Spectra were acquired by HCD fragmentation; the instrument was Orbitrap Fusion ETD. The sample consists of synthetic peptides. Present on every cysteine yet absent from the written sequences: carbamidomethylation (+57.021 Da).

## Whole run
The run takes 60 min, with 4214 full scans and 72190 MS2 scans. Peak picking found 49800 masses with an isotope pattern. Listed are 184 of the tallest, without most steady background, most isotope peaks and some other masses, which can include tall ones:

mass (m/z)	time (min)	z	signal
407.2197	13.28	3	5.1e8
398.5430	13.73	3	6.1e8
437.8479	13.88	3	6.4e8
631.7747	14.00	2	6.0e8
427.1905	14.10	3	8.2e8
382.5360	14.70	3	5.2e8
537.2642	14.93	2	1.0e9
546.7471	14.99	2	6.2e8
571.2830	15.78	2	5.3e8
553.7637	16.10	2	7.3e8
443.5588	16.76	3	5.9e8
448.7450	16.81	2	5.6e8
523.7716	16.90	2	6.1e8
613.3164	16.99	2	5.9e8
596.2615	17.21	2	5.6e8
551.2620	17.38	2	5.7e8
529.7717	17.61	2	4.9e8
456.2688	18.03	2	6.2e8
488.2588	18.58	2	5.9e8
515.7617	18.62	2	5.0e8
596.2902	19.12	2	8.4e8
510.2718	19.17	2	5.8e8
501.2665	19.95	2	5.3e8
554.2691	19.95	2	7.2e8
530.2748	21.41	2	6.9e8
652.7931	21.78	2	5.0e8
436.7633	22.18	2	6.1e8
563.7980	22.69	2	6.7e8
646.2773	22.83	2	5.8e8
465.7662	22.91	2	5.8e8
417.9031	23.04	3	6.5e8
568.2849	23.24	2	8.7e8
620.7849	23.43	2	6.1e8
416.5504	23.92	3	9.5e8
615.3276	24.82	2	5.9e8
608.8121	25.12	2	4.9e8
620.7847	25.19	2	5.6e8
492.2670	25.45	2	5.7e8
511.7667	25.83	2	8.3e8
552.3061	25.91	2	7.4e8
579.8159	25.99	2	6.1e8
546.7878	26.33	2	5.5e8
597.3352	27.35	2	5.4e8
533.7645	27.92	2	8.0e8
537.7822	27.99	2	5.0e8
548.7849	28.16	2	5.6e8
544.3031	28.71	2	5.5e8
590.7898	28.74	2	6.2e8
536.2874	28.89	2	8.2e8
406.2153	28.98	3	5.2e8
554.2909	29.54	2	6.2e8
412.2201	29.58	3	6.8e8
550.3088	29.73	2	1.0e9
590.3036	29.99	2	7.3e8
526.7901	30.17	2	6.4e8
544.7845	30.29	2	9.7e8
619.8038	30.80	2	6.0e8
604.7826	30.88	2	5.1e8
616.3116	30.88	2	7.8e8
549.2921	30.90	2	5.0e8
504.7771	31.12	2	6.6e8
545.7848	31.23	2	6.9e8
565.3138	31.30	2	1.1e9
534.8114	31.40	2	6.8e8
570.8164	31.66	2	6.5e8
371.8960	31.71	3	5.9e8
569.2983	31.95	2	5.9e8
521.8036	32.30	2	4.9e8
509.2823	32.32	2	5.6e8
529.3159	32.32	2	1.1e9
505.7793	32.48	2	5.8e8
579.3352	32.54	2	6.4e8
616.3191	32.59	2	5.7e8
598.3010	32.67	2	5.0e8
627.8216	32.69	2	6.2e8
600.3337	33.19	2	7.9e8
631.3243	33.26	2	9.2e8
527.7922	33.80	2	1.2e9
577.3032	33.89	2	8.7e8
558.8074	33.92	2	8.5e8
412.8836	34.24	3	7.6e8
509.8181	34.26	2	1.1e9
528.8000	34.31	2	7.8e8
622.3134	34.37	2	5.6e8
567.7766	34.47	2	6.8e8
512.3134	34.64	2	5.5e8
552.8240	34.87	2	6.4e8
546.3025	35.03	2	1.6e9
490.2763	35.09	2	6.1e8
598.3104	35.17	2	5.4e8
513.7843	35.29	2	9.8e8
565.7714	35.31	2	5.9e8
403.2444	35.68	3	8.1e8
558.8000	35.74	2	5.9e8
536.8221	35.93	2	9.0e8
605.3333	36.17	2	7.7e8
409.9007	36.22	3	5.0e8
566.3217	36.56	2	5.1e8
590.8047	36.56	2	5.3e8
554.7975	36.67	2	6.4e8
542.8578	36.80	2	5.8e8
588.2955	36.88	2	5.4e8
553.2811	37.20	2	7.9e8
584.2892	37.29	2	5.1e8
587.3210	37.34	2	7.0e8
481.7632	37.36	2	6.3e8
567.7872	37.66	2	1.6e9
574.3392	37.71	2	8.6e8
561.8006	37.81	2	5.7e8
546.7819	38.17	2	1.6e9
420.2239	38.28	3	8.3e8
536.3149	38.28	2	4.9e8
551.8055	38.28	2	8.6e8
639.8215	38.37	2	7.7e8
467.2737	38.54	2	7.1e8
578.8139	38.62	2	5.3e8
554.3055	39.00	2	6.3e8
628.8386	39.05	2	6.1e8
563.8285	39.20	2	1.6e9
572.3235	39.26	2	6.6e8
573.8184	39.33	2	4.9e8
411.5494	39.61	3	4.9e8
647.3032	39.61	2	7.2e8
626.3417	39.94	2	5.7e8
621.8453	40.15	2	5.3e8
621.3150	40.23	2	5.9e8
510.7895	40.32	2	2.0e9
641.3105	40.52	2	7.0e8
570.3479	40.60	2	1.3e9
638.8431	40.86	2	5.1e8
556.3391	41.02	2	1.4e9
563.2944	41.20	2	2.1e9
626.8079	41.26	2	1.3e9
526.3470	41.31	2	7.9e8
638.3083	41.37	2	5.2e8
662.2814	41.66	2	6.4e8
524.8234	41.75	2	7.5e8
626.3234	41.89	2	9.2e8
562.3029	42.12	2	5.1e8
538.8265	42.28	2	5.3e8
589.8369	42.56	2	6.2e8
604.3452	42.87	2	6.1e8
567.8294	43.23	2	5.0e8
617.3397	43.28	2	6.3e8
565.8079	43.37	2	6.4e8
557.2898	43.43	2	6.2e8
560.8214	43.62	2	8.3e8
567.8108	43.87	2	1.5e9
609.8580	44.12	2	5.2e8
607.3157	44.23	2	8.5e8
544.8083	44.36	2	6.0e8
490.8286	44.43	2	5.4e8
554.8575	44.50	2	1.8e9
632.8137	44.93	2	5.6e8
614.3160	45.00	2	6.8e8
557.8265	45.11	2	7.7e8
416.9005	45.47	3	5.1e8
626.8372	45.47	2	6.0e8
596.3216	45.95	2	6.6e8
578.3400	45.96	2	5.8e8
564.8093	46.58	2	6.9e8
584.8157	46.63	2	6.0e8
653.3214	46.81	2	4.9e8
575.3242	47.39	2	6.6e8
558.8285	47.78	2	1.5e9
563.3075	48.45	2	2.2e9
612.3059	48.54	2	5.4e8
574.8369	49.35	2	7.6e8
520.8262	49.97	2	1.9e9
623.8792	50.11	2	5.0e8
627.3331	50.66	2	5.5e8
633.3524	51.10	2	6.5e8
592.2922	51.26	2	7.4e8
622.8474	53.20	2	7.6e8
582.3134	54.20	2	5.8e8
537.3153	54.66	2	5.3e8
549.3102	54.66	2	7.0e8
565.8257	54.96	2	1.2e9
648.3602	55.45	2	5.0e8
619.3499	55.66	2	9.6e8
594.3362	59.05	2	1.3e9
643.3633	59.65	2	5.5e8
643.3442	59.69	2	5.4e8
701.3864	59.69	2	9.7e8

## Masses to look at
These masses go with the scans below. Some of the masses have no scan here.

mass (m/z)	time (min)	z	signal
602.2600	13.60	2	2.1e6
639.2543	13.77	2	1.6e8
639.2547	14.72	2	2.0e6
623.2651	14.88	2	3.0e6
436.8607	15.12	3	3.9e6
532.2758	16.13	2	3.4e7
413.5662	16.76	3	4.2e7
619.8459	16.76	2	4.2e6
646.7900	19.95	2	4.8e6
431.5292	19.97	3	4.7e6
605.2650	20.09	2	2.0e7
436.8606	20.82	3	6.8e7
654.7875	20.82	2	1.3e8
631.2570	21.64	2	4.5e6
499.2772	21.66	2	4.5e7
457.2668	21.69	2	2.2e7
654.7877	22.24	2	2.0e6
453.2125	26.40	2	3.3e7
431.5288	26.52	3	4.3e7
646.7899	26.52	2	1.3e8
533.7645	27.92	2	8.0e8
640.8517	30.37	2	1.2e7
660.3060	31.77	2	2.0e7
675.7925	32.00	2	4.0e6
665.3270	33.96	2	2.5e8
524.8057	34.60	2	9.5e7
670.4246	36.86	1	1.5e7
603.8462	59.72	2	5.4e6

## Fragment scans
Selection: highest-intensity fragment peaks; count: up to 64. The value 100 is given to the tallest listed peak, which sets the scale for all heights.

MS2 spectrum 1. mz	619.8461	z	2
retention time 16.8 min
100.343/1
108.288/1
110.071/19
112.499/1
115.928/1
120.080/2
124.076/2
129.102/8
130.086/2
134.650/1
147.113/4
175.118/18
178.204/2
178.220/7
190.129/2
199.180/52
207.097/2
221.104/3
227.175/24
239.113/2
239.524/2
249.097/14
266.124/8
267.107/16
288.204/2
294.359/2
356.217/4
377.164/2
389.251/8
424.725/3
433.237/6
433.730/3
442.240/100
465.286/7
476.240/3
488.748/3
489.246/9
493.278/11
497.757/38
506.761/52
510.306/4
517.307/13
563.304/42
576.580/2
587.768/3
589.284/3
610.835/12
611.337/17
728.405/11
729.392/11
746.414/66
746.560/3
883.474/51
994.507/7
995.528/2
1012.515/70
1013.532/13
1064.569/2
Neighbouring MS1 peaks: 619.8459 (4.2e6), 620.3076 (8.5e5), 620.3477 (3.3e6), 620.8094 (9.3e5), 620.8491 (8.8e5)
Matched peaks: imm(H) = 110.07, y1 = 175.12, a2 = 199.18, b2 = 227.18, int. EH-CO = 239.11, int. EH-H2O = 249.10, int. HQ = 266.12, int. EH = 267.11, y2 = 288.20, b3 = 356.22, y3 = 389.25, y7-H2O++ = 433.24, y7-NH3++ = 433.73, y7++ = 442.24, a4 = 465.29, b8++ = 476.24, b4 = 493.28, y8-H2O++ = 497.76, y8++ = 506.76, y4 = 517.31, y9++ = 563.30, parent-H2O++ = 610.84, parent-NH3++ = 611.34, y6-H2O = 728.41, y6-NH3 = 729.39, y6 = 746.41, y7 = 883.47, y8-H2O = 994.51, y8 = 1012.52, y8 iso1 = 1013.53, b9 = 1064.57
Interpretation: IIEHQTQTLR - 99%

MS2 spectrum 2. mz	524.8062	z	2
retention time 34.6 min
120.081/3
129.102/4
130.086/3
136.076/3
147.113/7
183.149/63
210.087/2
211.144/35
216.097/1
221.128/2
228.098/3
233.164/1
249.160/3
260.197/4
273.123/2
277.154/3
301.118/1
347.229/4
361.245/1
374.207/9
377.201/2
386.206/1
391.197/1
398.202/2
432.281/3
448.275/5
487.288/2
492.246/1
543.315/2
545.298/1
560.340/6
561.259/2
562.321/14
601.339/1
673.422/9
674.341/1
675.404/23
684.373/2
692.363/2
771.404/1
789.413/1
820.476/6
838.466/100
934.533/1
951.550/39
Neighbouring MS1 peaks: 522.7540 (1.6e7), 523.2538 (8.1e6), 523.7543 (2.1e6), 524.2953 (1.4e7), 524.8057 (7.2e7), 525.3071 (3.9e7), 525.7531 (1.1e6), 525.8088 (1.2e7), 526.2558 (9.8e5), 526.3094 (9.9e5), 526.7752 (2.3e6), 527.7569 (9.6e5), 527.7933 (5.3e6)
Matched peaks: y1-H2O = 129.10, y1-NH3 = 130.09, imm(Y) = 136.08, y1 = 147.11, a2 = 183.15, b2 = 211.14, int. NT = 216.10, int. LY-CO = 249.16, y2 = 260.20, int. LY = 277.15, y3 = 347.23, b3 = 374.21, int. YLN = 391.20, y4 = 448.28, b4 = 487.29, int. YLNT = 492.25, y5-NH3 = 545.30, y5 = 562.32, b5 = 601.34, y6 = 675.40, b6-H2O = 684.37, b7-H2O = 771.40, b7 = 789.41, y7 = 838.47, y8 = 951.55
Interpretation: PLYLNTSLK - 99%

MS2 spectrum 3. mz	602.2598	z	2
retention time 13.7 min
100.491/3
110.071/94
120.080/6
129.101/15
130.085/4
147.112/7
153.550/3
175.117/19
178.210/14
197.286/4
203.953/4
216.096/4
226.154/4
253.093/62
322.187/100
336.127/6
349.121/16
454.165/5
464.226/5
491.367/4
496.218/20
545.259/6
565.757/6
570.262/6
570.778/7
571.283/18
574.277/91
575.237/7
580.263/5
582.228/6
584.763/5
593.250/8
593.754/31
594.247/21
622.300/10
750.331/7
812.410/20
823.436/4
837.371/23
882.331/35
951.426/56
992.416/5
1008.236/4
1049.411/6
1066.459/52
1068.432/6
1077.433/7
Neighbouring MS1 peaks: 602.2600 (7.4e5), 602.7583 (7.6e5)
Matched peaks: imm(H) = 110.07, imm(F) = 120.08, y1 = 175.12, int. SQ = 216.10, b2 = 253.09, y2 = 322.19, b3-H2O = 349.12, b4 = 454.17, b5 = 582.23, parent-H2O++ = 593.25, parent-NH3++ = 593.75, parent-NH3++ iso1 = 594.25, y5 = 622.30, y6 = 750.33, y7 = 837.37, b8 = 882.33, y8 = 951.43, y9-NH3 = 1049.41, y9 = 1066.46
Interpretation: HDNSQGQDFR - 99%

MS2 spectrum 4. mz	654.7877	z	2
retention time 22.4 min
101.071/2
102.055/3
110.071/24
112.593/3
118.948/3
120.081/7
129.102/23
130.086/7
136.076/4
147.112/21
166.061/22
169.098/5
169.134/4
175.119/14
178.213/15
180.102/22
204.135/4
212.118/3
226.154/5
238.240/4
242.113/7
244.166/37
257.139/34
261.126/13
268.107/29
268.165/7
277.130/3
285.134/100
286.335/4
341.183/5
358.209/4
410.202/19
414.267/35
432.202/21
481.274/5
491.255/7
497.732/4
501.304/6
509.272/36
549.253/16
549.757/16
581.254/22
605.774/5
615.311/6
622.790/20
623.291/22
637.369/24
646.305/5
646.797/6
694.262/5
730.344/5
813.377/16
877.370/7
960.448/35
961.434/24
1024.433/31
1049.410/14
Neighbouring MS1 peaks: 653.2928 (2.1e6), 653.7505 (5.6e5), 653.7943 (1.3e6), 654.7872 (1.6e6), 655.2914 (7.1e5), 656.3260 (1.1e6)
Matched peaks: imm(Q) = 101.07, imm(E) = 102.06, imm(H) = 110.07, imm(F) = 120.08, y1-H2O = 129.10, y1-NH3 = 130.09, y1 = 147.11, y2-H2O = 226.15, y2 = 244.17, a2 = 257.14, b2 = 285.13, y3-NH3 = 341.18, y3 = 358.21, b3 = 432.20, y9-CH4SO++ = 549.25, y9-CH4SO++ iso1 = 549.76, y9++ = 581.25, y5 = 615.31, parent-CH4SO++ = 622.79, parent-CH4SO++ iso1 = 623.29, b5 = 694.26, y6 = 730.34, y7-CH4SO = 813.38, y7 = 877.37, y8-CH4SO = 960.45, y8 = 1024.43
Interpretation: FHFM(ox)DEQNPK - 99%

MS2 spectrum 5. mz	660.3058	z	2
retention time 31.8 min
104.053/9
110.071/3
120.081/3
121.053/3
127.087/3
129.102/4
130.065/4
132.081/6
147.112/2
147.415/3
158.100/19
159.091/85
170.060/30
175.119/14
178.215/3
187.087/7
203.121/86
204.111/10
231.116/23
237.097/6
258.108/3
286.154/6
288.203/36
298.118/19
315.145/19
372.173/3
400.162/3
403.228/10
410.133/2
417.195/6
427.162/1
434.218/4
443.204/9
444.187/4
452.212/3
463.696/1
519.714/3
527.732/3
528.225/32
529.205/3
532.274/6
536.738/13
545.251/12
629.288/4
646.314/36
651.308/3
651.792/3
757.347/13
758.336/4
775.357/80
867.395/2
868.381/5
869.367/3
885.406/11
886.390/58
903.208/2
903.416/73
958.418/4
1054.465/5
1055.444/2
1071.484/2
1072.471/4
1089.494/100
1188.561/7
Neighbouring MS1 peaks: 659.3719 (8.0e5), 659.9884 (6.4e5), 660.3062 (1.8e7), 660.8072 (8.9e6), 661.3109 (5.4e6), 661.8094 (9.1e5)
Matched peaks: imm(M) = 104.05, imm(W) = 159.09, y1 = 175.12, a2 = 203.12, b2 = 231.12, int. QE = 258.11, int. VW = 286.15, y2 = 288.20, y5-NH3++ = 315.15, y3 = 403.23, b3 = 417.20, y7-H2O++ = 443.20, int. WQE = 444.19, y7++ = 452.21, b4-NH3 = 528.23, y4 = 532.27, y8-NH3++ = 536.74, b4 = 545.25, y5-NH3 = 629.29, y5 = 646.31, parent-NH3++ = 651.79, y6-H2O = 757.35, y6-NH3 = 758.34, y6 = 775.36, y7-H2O = 885.41, y7-NH3 = 886.39, y7 = 903.42, y8-H2O = 1071.48, y8-NH3 = 1072.47, y8 = 1089.49, y9 = 1188.56
Interpretation: MVWQENEDLR - 99%

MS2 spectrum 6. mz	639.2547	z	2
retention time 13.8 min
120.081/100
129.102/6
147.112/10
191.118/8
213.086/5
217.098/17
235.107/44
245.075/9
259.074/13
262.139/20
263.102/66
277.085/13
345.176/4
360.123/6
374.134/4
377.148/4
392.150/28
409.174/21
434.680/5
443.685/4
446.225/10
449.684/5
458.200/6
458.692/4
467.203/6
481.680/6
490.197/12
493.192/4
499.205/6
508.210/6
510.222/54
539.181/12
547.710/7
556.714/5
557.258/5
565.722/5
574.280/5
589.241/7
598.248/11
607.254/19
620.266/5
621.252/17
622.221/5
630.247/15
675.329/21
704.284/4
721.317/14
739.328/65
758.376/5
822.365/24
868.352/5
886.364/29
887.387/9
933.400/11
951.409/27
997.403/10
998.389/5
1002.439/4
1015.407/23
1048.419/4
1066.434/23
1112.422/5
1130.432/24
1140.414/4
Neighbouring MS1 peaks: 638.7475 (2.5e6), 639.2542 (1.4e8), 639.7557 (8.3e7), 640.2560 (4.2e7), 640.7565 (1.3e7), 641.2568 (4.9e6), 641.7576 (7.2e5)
Matched peaks: imm(F) = 120.08, y1-H2O = 129.10, y1 = 147.11, a2 = 235.11, int. DE = 245.08, int. EM(ox)-H2O = 259.07, y2 = 262.14, b2 = 263.10, int. EM(ox) = 277.09, y3-CH4SO = 345.18, b3-H2O = 374.13, int. M(ox)TQ = 377.15, y3 = 409.17, y7-H2O++ = 434.68, y7++ = 443.69, y4-CH4SO = 446.23, y4-NH3 = 493.19, y8-H2O++ = 499.21, y8++ = 508.21, y4 = 510.22, b4 = 539.18, y9-H2O++ = 556.71, y9++ = 565.72, y5-CH4SO = 574.28, parent-CH4SO++ = 607.25, y5-H2O = 620.27, y5-NH3 = 621.25, b5-H2O = 622.22, parent-H2O++ = 630.25, y6-CH4SO = 675.33, b6-CH4SO = 704.28, y6-H2O = 721.32, y6 = 739.33, y7-CH4SO = 822.37, y7-H2O = 868.35, y7 = 886.36, y8-CH4SO = 951.41, y8-H2O = 997.40, y8-H2O iso1 = 998.39, y8 = 1015.41, y9-CH4SO = 1066.43, y9-H2O = 1112.42, y9 = 1130.43
Interpretation: FDEM(ox)TQTM(ox)DK - 99%

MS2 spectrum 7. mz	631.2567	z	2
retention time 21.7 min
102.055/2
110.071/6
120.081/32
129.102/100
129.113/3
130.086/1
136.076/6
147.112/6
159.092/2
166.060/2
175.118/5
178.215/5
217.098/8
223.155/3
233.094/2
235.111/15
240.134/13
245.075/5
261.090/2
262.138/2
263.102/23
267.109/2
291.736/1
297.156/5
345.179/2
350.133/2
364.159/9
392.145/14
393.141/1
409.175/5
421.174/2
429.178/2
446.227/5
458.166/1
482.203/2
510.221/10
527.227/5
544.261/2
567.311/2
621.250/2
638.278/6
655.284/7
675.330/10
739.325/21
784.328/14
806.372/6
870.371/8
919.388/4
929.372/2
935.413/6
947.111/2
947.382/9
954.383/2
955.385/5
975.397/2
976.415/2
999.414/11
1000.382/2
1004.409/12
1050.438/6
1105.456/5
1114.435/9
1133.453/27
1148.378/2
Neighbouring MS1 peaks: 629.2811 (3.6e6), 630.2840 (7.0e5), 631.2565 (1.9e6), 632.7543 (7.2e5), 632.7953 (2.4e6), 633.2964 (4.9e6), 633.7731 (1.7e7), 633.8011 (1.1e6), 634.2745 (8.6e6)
Against scan 6, this peptide measures about 16.00 Da lighter. Recurring here: scan 6's b2, y1, y2, y3, y4 and y6. Moved by the same mass: that scan's y7 to 870.37, y8 to 999.41, y9 to 1114.44.
Matched peaks: imm(E) = 102.06, imm(F) = 120.08, y1-H2O = 129.10, y1-NH3 = 130.09, y1 = 147.11, a2 = 235.11, y2 = 262.14, b2 = 263.10, y3-CH4SO = 345.18, b3 = 392.15, y3 = 409.18, y4-CH4SO = 446.23, y4 = 510.22, y5-NH3 = 621.25, y5 = 638.28, y6-CH4SO = 675.33, y6 = 739.33, y7-CH4SO = 806.37, y7 = 870.37, y8-CH4SO = 935.41, y8 = 999.41, b8 = 1000.38, y9-CH4SO = 1050.44, y9 = 1114.44
Interpretation: FDEMTQTM(ox)DK - 99%

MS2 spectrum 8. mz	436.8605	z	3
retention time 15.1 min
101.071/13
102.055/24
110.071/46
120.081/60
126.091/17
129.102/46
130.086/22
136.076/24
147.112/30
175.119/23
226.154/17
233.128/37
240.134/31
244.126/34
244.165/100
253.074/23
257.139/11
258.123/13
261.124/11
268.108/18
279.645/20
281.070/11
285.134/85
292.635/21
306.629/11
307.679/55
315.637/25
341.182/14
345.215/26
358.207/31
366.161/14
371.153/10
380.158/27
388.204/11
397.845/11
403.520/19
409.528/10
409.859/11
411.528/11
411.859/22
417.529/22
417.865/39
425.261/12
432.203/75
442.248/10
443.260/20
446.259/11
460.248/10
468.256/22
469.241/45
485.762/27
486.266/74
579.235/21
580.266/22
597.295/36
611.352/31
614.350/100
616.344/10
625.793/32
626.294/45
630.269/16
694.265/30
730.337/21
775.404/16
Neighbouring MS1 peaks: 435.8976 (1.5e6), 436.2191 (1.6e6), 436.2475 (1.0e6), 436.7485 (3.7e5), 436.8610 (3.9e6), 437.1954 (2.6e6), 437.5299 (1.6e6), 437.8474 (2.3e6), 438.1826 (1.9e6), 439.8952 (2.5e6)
The same neutral mass as scan 4, at another charge, but 7 min earlier. Shared peaks include scan 4's b2, b3, b5, y1, y2, y3 and y6.
Matched peaks: imm(Q) = 101.07, imm(E) = 102.06, imm(H) = 110.07, imm(F) = 120.08, y1-H2O = 129.10, y1-NH3 = 130.09, y1 = 147.11, y2-H2O = 226.15, y2 = 244.17, a2 = 257.14, b2 = 285.13, y3-NH3 = 341.18, y3 = 358.21, b3 = 432.20, y4-H2O = 468.26, y4-NH3 = 469.24, y4 = 486.27, b4 = 579.24, y5-H2O = 597.30, b5-CH4SO = 630.27, b5 = 694.27, y6 = 730.34
Interpretation: FHFM(ox)DEQNPK - 99%

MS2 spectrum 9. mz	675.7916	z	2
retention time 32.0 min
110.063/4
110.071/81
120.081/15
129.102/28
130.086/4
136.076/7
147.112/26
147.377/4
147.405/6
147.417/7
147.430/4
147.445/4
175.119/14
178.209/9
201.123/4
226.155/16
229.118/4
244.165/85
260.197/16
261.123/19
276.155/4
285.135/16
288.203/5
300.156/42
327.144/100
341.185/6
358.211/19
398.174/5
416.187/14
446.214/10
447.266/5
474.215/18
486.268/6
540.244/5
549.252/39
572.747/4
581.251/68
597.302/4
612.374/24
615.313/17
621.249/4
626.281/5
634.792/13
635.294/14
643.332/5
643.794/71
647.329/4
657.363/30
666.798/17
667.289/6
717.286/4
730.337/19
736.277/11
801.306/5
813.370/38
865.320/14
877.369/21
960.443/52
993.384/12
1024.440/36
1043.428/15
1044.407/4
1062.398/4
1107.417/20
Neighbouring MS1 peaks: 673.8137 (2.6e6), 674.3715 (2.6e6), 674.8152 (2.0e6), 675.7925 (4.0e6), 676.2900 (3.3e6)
Against scan 4, this peptide measures about 42.01 Da heavier. The peaks in common include that scan's y1, y2, y3, y5, y6, y7, y8 and y9++. Shifted by that mass: scan 4's b2 to 327.14, b3 to 474.22, b5 to 736.28.
Matched peaks: imm(H) = 110.07, imm(F) = 120.08, y1-H2O = 129.10, y1-NH3 = 130.09, y1 = 147.11, y2-H2O = 226.16, y2 = 244.17, int. HF = 285.14, b2 = 327.14, y3-NH3 = 341.19, y3 = 358.21, a3 = 446.21, b3 = 474.22, y4 = 486.27, y9-CH4SO++ = 549.25, y9-NH3++ = 572.75, y9++ = 581.25, y5-H2O = 597.30, y5 = 615.31, b4 = 621.25, parent-CH4SO++ = 643.79, parent-H2O++ = 666.80, parent-NH3++ = 667.29, y6 = 730.34, b5 = 736.28, y7-CH4SO = 813.37, b6 = 865.32, y7 = 877.37, y8-CH4SO = 960.44, b7 = 993.38, y8 = 1024.44, b8-CH4SO = 1043.43, b8 = 1107.42
Interpretation: (ac)-FHFM(ox)DEQNPK - 85%

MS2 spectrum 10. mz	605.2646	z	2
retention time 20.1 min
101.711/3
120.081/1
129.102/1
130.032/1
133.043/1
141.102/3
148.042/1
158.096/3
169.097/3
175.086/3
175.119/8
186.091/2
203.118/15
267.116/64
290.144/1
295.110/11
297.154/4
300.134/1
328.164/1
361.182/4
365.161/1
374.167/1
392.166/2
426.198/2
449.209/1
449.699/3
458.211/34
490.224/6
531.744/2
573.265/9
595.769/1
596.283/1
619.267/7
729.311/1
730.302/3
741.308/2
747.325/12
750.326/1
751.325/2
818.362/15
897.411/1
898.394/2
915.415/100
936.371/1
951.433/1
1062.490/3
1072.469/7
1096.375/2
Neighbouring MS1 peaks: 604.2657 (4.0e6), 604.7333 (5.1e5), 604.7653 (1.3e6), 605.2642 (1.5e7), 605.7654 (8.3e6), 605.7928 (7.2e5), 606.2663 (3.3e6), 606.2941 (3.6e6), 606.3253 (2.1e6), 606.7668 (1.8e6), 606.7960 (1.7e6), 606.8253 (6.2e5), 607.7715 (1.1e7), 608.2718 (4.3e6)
Matched peaks: imm(F) = 120.08, int. PA-CO = 141.10, int. PA = 169.10, y1 = 175.12, a2 = 267.12, y2 = 290.14, b2 = 295.11, int. PAQ = 297.15, b3-CH4SO = 328.16, y3 = 361.18, y6-H2O++ = 365.16, y6++ = 374.17, b3 = 392.17, int. PAQE = 426.20, y8-H2O++ = 449.21, y8-NH3++ = 449.70, y8++ = 458.21, y4 = 490.22, y9++ = 531.74, parent-CH4SO++ = 573.27, y5 = 619.27, y6-H2O = 729.31, y6-NH3 = 730.30, y6 = 747.33, y7 = 818.36, y8-H2O = 897.41, y8-NH3 = 898.39, y8 = 915.42, y9 = 1062.49
Interpretation: M(ox)FPAQEEADR - 99%

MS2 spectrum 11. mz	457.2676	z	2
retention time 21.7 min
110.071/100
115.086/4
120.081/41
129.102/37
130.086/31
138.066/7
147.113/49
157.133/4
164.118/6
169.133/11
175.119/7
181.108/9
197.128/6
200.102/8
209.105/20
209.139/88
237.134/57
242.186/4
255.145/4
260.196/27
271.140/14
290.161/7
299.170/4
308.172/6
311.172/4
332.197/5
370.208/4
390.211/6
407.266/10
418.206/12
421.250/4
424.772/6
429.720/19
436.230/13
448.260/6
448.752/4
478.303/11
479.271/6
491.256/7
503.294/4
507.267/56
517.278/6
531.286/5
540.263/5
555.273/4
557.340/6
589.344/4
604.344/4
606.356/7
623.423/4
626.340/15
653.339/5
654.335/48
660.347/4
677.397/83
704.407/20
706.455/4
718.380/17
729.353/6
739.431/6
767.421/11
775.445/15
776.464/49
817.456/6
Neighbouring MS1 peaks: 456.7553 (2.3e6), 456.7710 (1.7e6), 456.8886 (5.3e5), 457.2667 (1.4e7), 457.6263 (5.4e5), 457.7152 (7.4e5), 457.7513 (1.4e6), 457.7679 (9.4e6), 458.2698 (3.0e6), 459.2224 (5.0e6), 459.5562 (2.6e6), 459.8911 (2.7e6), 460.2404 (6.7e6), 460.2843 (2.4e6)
Matched peaks: imm(H) = 110.07, imm(F) = 120.08, y1-H2O = 129.10, y1-NH3 = 130.09, y1 = 147.11, int. AQ = 200.10, a2 = 209.14, b2 = 237.13, y2-H2O = 242.19, y2 = 260.20, int. AQA = 271.14, b3-H2O = 290.16, int. VAQ = 299.17, b3 = 308.17, int. AFL = 332.20, int. VAQA = 370.21, y3 = 407.27, int. AQAF = 418.21, b4 = 436.23, parent-H2O++ = 448.26, parent-NH3++ = 448.75, y4 = 478.30, a5 = 479.27, b5 = 507.27, y5 = 606.36, a6 = 626.34, b6 = 654.34, y6 = 677.40, a7 = 739.43, b7 = 767.42, y7 = 776.46
Interpretation: HVAQAFLK - 99%

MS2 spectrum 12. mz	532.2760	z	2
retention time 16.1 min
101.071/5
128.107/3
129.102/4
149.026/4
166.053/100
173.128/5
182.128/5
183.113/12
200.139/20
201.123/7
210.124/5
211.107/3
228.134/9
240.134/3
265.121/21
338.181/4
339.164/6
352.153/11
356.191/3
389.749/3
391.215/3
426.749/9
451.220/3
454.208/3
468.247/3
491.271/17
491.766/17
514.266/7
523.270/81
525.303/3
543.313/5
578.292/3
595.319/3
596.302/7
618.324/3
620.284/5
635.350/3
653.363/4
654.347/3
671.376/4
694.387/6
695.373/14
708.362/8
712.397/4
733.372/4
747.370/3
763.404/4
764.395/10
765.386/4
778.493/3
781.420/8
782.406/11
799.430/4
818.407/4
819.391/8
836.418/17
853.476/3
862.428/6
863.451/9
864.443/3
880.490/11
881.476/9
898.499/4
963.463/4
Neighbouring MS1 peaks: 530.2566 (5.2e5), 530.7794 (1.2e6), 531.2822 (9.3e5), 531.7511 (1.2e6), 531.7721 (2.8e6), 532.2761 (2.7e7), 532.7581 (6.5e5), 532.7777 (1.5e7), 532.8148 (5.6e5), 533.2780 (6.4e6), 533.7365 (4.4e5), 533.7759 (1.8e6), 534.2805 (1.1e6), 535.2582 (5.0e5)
Matched peaks: a1 = 101.07, y1 = 166.05, a2 = 200.14, y2-CH4SO = 201.12, b2-H2O = 210.12, b2-NH3 = 211.11, b2 = 228.13, y2 = 265.12, b3-H2O = 338.18, b3-NH3 = 339.16, y3 = 352.15, b3 = 356.19, b7-H2O++ = 391.22, y4 = 451.22, y8++ = 468.25, parent-H2O++ = 523.27, b5-H2O = 595.32, b5-NH3 = 596.30, b6-H2O = 694.39, b6-NH3 = 695.37, y6 = 708.36, b6 = 712.40, b7-H2O = 781.42, b7-NH3 = 782.41, b7 = 799.43, y7-H2O = 818.41, y7-NH3 = 819.39, y7 = 836.42, b8-H2O = 880.49, b8-NH3 = 881.48, b8 = 898.50
Interpretation: QVQKEVSVM(ox) - 99%

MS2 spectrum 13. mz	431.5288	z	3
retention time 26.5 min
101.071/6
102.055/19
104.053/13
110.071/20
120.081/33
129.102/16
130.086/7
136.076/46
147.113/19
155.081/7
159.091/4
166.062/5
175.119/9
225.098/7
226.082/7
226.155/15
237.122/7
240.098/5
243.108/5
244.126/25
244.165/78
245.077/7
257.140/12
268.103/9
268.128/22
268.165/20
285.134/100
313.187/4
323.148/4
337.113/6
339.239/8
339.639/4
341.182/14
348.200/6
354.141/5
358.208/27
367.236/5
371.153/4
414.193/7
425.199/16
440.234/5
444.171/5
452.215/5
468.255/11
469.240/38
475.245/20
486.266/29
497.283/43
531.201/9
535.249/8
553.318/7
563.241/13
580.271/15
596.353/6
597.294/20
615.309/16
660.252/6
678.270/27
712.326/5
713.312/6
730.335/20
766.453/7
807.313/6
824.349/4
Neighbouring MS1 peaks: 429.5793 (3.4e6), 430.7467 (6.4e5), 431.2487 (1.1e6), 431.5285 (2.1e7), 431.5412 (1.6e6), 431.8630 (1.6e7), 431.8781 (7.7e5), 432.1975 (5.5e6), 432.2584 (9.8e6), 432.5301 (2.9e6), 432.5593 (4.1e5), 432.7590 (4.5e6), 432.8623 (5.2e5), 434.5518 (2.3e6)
Against scan 8, this peptide measures about 16.00 Da lighter. Shared peaks include scan 8's b2, y1, y2, y3, y4 and y6. Shifted by that mass: scan 8's b4 to 563.24, b5 to 678.27.
Matched peaks: imm(Q) = 101.07, imm(E) = 102.06, imm(M) = 104.05, imm(H) = 110.07, imm(F) = 120.08, y1-H2O = 129.10, y1-NH3 = 130.09, y1 = 147.11, y2-H2O = 226.16, int. QN = 243.11, y2 = 244.17, int. DE = 245.08, a2 = 257.14, b2 = 285.13, b5++ = 339.64, y3-NH3 = 341.18, y3 = 358.21, b3-H2O = 414.19, y4-H2O = 468.26, y4-NH3 = 469.24, y4 = 486.27, int. HFMD = 531.20, a4 = 535.25, b4 = 563.24, y5-H2O = 597.29, y5 = 615.31, b5-H2O = 660.25, b5 = 678.27, y6-H2O = 712.33, y6-NH3 = 713.31, y6 = 730.34, b6 = 807.31
Interpretation: FHFMDEQNPK - 99%

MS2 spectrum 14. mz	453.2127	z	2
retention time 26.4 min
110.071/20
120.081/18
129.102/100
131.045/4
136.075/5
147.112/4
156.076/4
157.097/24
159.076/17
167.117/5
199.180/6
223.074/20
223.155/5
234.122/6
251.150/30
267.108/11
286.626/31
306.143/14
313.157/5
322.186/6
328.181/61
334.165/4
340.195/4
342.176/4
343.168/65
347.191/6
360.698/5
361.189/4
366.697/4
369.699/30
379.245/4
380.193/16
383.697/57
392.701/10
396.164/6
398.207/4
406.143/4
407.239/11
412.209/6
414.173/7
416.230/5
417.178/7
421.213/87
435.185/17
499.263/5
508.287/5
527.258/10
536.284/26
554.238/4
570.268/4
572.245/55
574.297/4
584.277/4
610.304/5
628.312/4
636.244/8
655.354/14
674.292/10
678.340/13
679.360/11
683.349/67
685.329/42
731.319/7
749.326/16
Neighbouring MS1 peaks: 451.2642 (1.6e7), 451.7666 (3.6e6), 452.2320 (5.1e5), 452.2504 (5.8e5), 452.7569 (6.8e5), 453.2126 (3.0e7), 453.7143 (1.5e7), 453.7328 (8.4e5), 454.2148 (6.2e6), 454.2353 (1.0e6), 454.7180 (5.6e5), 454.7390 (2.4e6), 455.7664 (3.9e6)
Matched peaks: imm(H) = 110.07, imm(F) = 120.08, a2 = 129.10, b2 = 157.10, y2-CH4SO = 159.08, y2 = 223.07, y3-CH4SO = 306.14, b6++ = 342.18, a4 = 379.25, int. IHE = 380.19, int. HEF-H2O = 396.16, b4 = 407.24, int. HEF = 414.17, parent-CH4SO++ = 421.21, y4-CH4SO = 435.19, a5 = 508.29, int. IHEF = 527.26, b5 = 536.28, y5-CH4SO = 572.25, y5 = 636.24, a6 = 655.35, b6 = 683.35, y6-CH4SO = 685.33, y6-H2O = 731.32, y6 = 749.33
Interpretation: GVIHEFM(ox)G - 99%

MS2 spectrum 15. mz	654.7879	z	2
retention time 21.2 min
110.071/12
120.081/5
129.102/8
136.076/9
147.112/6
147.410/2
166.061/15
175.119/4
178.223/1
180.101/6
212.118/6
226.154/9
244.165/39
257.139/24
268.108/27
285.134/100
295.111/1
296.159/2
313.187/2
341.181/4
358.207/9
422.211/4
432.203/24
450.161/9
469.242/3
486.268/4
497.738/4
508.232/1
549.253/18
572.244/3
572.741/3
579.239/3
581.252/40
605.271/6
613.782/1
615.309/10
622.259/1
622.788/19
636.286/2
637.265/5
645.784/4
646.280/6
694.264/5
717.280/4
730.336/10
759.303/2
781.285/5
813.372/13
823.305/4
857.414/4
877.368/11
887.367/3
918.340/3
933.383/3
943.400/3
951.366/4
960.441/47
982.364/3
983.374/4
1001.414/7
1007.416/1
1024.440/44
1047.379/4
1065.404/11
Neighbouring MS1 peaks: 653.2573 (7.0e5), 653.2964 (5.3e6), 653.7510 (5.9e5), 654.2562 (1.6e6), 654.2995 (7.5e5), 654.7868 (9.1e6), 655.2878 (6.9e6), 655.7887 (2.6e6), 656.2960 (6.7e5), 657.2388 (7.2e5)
The same precursor as scan 4. Recurring here: scan 4's y1, y2, y3, y5, y6, y7, y8 and y9++.
Matched peaks: imm(H) = 110.07, imm(F) = 120.08, y1-H2O = 129.10, y1 = 147.11, y2-H2O = 226.15, y2 = 244.17, a2 = 257.14, b2 = 285.13, int. FM(ox) = 295.11, y3-NH3 = 341.18, y3 = 358.21, b3 = 432.20, y4-NH3 = 469.24, y4 = 486.27, y9-CH4SO++ = 549.25, y9-H2O++ = 572.24, y9-H2O++ iso1 = 572.74, b4 = 579.24, y9++ = 581.25, y5 = 615.31, parent-CH4SO++ = 622.79, parent-H2O++ = 645.78, parent-NH3++ = 646.28, b5 = 694.26, y6 = 730.34, b6-CH4SO = 759.30, y7-CH4SO = 813.37, b6 = 823.31, y7 = 877.37, b7-CH4SO = 887.37, b7 = 951.37, y8-CH4SO = 960.44, b8-CH4SO = 1001.41, y8-NH3 = 1007.42, y8 = 1024.44, b8 = 1065.40
Interpretation: FHFM(ox)DEQNPK - 99%

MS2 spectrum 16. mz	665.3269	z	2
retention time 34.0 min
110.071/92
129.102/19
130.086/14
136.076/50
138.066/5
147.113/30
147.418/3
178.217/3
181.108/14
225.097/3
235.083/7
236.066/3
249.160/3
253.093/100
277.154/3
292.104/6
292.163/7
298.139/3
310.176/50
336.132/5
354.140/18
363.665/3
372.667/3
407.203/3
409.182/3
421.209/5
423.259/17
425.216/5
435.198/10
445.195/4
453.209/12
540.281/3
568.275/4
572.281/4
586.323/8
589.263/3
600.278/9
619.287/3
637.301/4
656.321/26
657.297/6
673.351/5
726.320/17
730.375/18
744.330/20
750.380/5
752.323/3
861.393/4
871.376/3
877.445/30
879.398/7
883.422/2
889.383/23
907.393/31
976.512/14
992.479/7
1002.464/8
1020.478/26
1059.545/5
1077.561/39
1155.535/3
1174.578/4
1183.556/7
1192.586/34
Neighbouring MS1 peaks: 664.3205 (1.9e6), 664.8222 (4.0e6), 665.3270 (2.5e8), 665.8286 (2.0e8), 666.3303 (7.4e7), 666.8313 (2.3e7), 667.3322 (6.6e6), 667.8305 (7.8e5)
Matched peaks: none
Interpretation: unassigned

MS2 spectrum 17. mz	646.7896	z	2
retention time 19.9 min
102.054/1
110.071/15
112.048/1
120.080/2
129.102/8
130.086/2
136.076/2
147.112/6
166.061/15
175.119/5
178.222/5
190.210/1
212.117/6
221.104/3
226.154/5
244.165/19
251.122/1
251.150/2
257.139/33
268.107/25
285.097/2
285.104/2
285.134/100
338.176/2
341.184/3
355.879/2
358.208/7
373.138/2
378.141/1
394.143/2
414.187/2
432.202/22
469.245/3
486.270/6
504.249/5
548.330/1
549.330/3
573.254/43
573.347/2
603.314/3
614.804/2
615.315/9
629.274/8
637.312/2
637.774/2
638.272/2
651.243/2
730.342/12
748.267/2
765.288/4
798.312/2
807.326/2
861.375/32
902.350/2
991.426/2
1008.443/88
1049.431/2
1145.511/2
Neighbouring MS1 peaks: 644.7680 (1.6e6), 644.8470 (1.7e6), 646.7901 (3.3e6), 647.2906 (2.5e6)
The same neutral mass as scan 13, in a different charge state, but 7 min earlier. Recurring here: that scan's b2, y1, y2, y3, y4, y5 and y6.
Matched peaks: imm(E) = 102.05, imm(H) = 110.07, imm(F) = 120.08, y1-H2O = 129.10, y1-NH3 = 130.09, y1 = 147.11, y2-H2O = 226.15, y2 = 244.17, a2 = 257.14, b2 = 285.13, y3-NH3 = 341.18, y3 = 358.21, int. DEQ = 373.14, int. FMD = 394.14, b3-H2O = 414.19, b3 = 432.20, y4-NH3 = 469.25, y4 = 486.27, y9++ = 573.25, y5 = 615.32, parent-H2O++ = 637.77, parent-NH3++ = 638.27, y6 = 730.34, y7 = 861.38, y8-NH3 = 991.43, y8 = 1008.44, y9 = 1145.51
Interpretation: FHFMDEQNPK - 99%

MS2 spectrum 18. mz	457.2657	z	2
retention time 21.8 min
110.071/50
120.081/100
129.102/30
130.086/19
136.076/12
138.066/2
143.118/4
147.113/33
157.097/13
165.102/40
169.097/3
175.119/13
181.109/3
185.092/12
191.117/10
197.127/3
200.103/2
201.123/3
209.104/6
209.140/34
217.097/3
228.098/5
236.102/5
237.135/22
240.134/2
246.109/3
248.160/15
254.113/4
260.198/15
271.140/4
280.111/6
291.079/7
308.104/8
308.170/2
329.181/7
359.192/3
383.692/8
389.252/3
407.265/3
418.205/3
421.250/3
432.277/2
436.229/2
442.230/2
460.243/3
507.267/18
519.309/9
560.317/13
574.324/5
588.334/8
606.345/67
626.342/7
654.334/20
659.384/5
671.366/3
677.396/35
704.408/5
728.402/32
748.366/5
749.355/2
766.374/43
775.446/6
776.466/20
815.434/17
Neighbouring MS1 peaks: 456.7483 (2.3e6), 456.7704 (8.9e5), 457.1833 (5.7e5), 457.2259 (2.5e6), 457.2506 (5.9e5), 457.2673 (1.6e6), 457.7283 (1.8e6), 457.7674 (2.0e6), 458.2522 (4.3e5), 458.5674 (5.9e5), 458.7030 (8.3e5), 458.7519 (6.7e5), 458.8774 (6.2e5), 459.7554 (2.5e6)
The same precursor as scan 11 and at about the same time. Recurring here: that scan's b4, b5, b6, y1, y2, y3, y6 and y7.
Matched peaks: imm(H) = 110.07, imm(F) = 120.08, y1-H2O = 129.10, y1-NH3 = 130.09, y1 = 147.11, int. AQ = 200.10, a2 = 209.14, b2 = 237.14, y2 = 260.20, int. AQA = 271.14, b3 = 308.17, y3-H2O = 389.25, y3 = 407.27, int. AQAF = 418.21, b4 = 436.23, b5 = 507.27, a6 = 626.34, b6 = 654.33, y6 = 677.40, y7 = 776.47
Interpretation: HVAQAFLK - 99%

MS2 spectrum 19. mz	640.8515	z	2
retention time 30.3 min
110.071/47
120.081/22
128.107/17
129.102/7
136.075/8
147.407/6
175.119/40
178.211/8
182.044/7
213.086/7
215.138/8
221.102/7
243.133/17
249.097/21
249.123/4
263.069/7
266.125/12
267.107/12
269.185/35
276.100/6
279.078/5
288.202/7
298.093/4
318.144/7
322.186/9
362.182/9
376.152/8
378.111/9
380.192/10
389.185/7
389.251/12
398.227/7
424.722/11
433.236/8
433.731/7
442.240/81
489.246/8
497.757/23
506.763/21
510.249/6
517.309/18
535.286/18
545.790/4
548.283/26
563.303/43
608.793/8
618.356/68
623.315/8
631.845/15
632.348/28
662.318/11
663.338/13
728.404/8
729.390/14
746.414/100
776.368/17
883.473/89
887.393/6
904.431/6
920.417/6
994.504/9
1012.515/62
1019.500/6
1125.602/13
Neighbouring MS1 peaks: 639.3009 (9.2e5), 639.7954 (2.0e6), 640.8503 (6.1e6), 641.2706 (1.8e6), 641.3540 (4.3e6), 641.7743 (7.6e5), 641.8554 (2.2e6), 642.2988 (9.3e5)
Relative to scan 1, this peptide measures about 42.01 Da heavier. Shared peaks include scan 1's y3, y4, y6, y7, y7++, y8, y8++ and y9++. Shifted by that mass: that scan's b2 to 269.19, b3 to 398.23, b4 to 535.29.
Matched peaks: imm(H) = 110.07, a1 = 128.11, y1 = 175.12, int. TL = 215.14, int. IE = 243.13, int. EH-H2O = 249.10, int. HQ = 266.13, int. EH = 267.11, b2 = 269.19, y2 = 288.20, int. IEH-H2O = 362.18, int. IEH = 380.19, y3 = 389.25, b3 = 398.23, y7-H2O++ = 433.24, y7-NH3++ = 433.73, y7++ = 442.24, y8-H2O++ = 497.76, y8++ = 506.76, y4 = 517.31, b4 = 535.29, y9++ = 563.30, y5 = 618.36, parent-H2O++ = 631.85, y6-H2O = 728.40, y6-NH3 = 729.39, y6 = 746.41, y7 = 883.47, y8-H2O = 994.50, y8 = 1012.52, y9 = 1125.60
Interpretation: (ac)-IIEHQTQTLR - 90%

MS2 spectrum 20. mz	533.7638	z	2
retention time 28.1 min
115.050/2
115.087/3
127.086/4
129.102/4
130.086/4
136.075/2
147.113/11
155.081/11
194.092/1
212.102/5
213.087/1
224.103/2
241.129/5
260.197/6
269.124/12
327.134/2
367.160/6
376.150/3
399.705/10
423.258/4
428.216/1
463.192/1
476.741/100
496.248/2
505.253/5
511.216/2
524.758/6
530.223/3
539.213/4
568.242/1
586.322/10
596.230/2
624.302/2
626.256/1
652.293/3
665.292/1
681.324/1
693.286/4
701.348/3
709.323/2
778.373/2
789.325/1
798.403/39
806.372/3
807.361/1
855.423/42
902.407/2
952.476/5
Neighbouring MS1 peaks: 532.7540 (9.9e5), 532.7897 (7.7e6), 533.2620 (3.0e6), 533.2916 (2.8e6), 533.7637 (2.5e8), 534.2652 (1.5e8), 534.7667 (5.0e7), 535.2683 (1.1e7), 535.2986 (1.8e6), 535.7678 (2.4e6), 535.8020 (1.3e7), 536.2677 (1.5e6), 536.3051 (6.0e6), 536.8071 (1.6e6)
Matched peaks: b2 = 115.05, int. GP-CO = 127.09, y1-H2O = 129.10, y1-NH3 = 130.09, imm(Y) = 136.08, y1 = 147.11, int. GP = 155.08, b3-H2O = 194.09, b3 = 212.10, int. PD = 213.09, a4 = 241.13, y2 = 260.20, b4 = 269.12, int. YY = 327.13, int. PGPD = 367.16, int. PDY = 376.15, y6++ = 399.71, y3 = 423.26, y7++ = 428.22, b6-H2O = 463.19, y8++ = 476.74, y9-H2O++ = 496.25, y9++ = 505.25, parent-H2O++ = 524.76, int. PGPDY = 530.22, int. PDYY = 539.21, y4 = 586.32, b7-H2O = 626.26, int. PDYYL = 652.29, int. PGPDYY = 693.29, y5 = 701.35, b8-H2O = 789.33, y6 = 798.40, y7 = 855.42, b9-H2O = 902.41, y8 = 952.48
Interpretation: GGPGPDYYLK - 99%

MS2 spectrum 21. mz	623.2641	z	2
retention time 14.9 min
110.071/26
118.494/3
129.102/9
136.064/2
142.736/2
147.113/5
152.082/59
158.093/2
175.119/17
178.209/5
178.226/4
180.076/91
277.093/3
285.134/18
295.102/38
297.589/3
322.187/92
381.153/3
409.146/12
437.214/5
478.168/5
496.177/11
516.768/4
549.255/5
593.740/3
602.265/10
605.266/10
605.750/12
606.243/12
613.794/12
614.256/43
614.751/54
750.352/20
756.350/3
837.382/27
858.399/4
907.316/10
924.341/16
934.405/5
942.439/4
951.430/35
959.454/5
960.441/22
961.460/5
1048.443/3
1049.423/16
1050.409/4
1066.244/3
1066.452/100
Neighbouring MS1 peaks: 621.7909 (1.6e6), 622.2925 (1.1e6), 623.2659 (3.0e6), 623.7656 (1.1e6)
Relative to scan 3, this peptide measures about 42.01 Da heavier. The peaks in common include that scan's y1, y2, y7, y8 and y9. Moved by the same mass: scan 3's b2 to 295.10, b4 to 496.18, b8 to 924.34.
Matched peaks: imm(H) = 110.07, a1 = 152.08, y1-NH3 = 158.09, y1 = 175.12, b1 = 180.08, b2-H2O = 277.09, b2 = 295.10, y2 = 322.19, a3 = 381.15, b3 = 409.15, y3 = 437.21, b4-H2O = 478.17, b4 = 496.18, y5-NH3 = 605.27, parent-H2O++ = 614.26, parent-NH3++ = 614.75, y6 = 750.35, y7 = 837.38, b8-NH3 = 907.32, b8 = 924.34, y8-NH3 = 934.41, y8 = 951.43, y9-H2O = 1048.44, y9-NH3 = 1049.42, y9 = 1066.45
Interpretation: (ac)-HDNSQGQDFR - 85%

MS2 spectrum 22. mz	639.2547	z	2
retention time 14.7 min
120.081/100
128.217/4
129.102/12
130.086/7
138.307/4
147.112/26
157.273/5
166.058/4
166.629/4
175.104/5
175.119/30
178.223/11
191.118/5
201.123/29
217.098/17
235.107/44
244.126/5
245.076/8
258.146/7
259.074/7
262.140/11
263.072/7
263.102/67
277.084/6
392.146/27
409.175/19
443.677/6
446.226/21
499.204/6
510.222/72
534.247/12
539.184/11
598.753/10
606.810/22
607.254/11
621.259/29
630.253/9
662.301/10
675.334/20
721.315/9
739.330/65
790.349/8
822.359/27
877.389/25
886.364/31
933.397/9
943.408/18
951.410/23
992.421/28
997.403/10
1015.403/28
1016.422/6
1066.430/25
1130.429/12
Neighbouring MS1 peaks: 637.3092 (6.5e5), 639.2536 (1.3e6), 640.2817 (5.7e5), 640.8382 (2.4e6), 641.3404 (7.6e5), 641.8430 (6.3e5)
Same precursor as scan 6. Recurring here: that scan's y1, y2, y3, y4, y6, y7, y8 and y9.
Matched peaks: imm(F) = 120.08, y1-H2O = 129.10, y1-NH3 = 130.09, y1 = 147.11, a2 = 235.11, y2-H2O = 244.13, int. DE = 245.08, int. EM(ox)-H2O = 259.07, y2 = 262.14, int. M(ox)D = 263.07, b2 = 263.10, int. EM(ox) = 277.08, b3 = 392.15, y3 = 409.18, y4-CH4SO = 446.23, y8-H2O++ = 499.20, y4 = 510.22, b4 = 539.18, parent-CH4SO++ = 607.25, y5-NH3 = 621.26, parent-H2O++ = 630.25, y6-CH4SO = 675.33, y6-H2O = 721.32, y6 = 739.33, y7-CH4SO = 822.36, y7 = 886.36, y8-CH4SO = 951.41, y8-H2O = 997.40, y8 = 1015.40, y8 iso1 = 1016.42, y9-CH4SO = 1066.43, y9 = 1130.43
Interpretation: FDEM(ox)TQTM(ox)DK - 99%

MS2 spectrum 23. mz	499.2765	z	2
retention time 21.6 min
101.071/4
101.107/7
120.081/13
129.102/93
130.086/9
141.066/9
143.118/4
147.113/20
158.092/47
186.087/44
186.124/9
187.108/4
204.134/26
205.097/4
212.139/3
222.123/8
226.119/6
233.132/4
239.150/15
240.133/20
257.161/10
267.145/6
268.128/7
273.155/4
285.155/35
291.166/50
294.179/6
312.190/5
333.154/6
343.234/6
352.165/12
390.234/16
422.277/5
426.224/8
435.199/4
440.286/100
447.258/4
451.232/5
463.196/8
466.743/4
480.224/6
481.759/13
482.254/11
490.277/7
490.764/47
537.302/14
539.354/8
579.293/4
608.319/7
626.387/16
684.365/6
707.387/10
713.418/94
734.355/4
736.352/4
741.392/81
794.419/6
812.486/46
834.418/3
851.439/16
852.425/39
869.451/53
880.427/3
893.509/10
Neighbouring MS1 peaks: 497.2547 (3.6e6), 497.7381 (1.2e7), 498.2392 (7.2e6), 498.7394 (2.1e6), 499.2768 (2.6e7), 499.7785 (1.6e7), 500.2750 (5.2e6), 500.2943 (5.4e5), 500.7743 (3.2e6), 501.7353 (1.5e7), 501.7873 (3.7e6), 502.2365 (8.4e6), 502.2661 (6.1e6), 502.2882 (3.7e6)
Matched peaks: imm(Q) = 101.07, a1 = 101.11, imm(F) = 120.08, y1-H2O = 129.10, y1-NH3 = 130.09, y1 = 147.11, int. QG-CO = 158.09, int. QG = 186.09, y2-H2O = 186.12, y2-NH3 = 187.11, y2 = 204.13, int. GF = 205.10, b4-H2O++ = 222.12, b2-H2O = 239.15, b2-NH3 = 240.13, b2 = 257.16, y3-H2O = 273.16, y3 = 291.17, int. QGF = 333.15, int. GFF = 352.17, y4 = 390.23, b8++ = 426.22, int. GFFV = 451.23, int. QGFF = 480.22, parent-NH3++ = 490.76, y5 = 537.30, b5 = 608.32, y6 = 684.37, b6 = 707.39, y7 = 741.39, b7 = 794.42, b8-NH3 = 834.42, b8 = 851.44, y8-NH3 = 852.43, y8 = 869.45
Interpretation: KQGFFVSGK - 99%

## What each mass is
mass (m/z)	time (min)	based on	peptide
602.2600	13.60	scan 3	HDNSQGQDFR
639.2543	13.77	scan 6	FDEM(ox)TQTM(ox)DK
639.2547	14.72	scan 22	FDEM(ox)TQTM(ox)DK
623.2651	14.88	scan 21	(ac)-HDNSQGQDFR
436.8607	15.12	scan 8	FHFM(ox)DEQNPK
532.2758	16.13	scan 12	QVQKEVSVM(ox)
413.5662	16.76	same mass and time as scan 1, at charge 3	IIEHQTQTLR
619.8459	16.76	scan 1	IIEHQTQTLR
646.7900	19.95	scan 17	FHFMDEQNPK
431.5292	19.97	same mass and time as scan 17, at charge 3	FHFMDEQNPK
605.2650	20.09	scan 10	M(ox)FPAQEEADR
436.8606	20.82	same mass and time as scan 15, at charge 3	FHFM(ox)DEQNPK
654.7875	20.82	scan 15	FHFM(ox)DEQNPK
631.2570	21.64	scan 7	FDEMTQTM(ox)DK
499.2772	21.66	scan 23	KQGFFVSGK
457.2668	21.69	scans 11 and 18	HVAQAFLK
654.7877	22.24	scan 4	FHFM(ox)DEQNPK
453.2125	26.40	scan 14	GVIHEFM(ox)G
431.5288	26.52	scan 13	FHFMDEQNPK
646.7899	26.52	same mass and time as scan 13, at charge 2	FHFMDEQNPK
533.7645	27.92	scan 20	GGPGPDYYLK
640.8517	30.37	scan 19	(ac)-IIEHQTQTLR
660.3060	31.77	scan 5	MVWQENEDLR
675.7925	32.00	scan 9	(ac)-FHFM(ox)DEQNPK
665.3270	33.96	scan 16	not assigned
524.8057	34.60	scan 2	PLYLNTSLK
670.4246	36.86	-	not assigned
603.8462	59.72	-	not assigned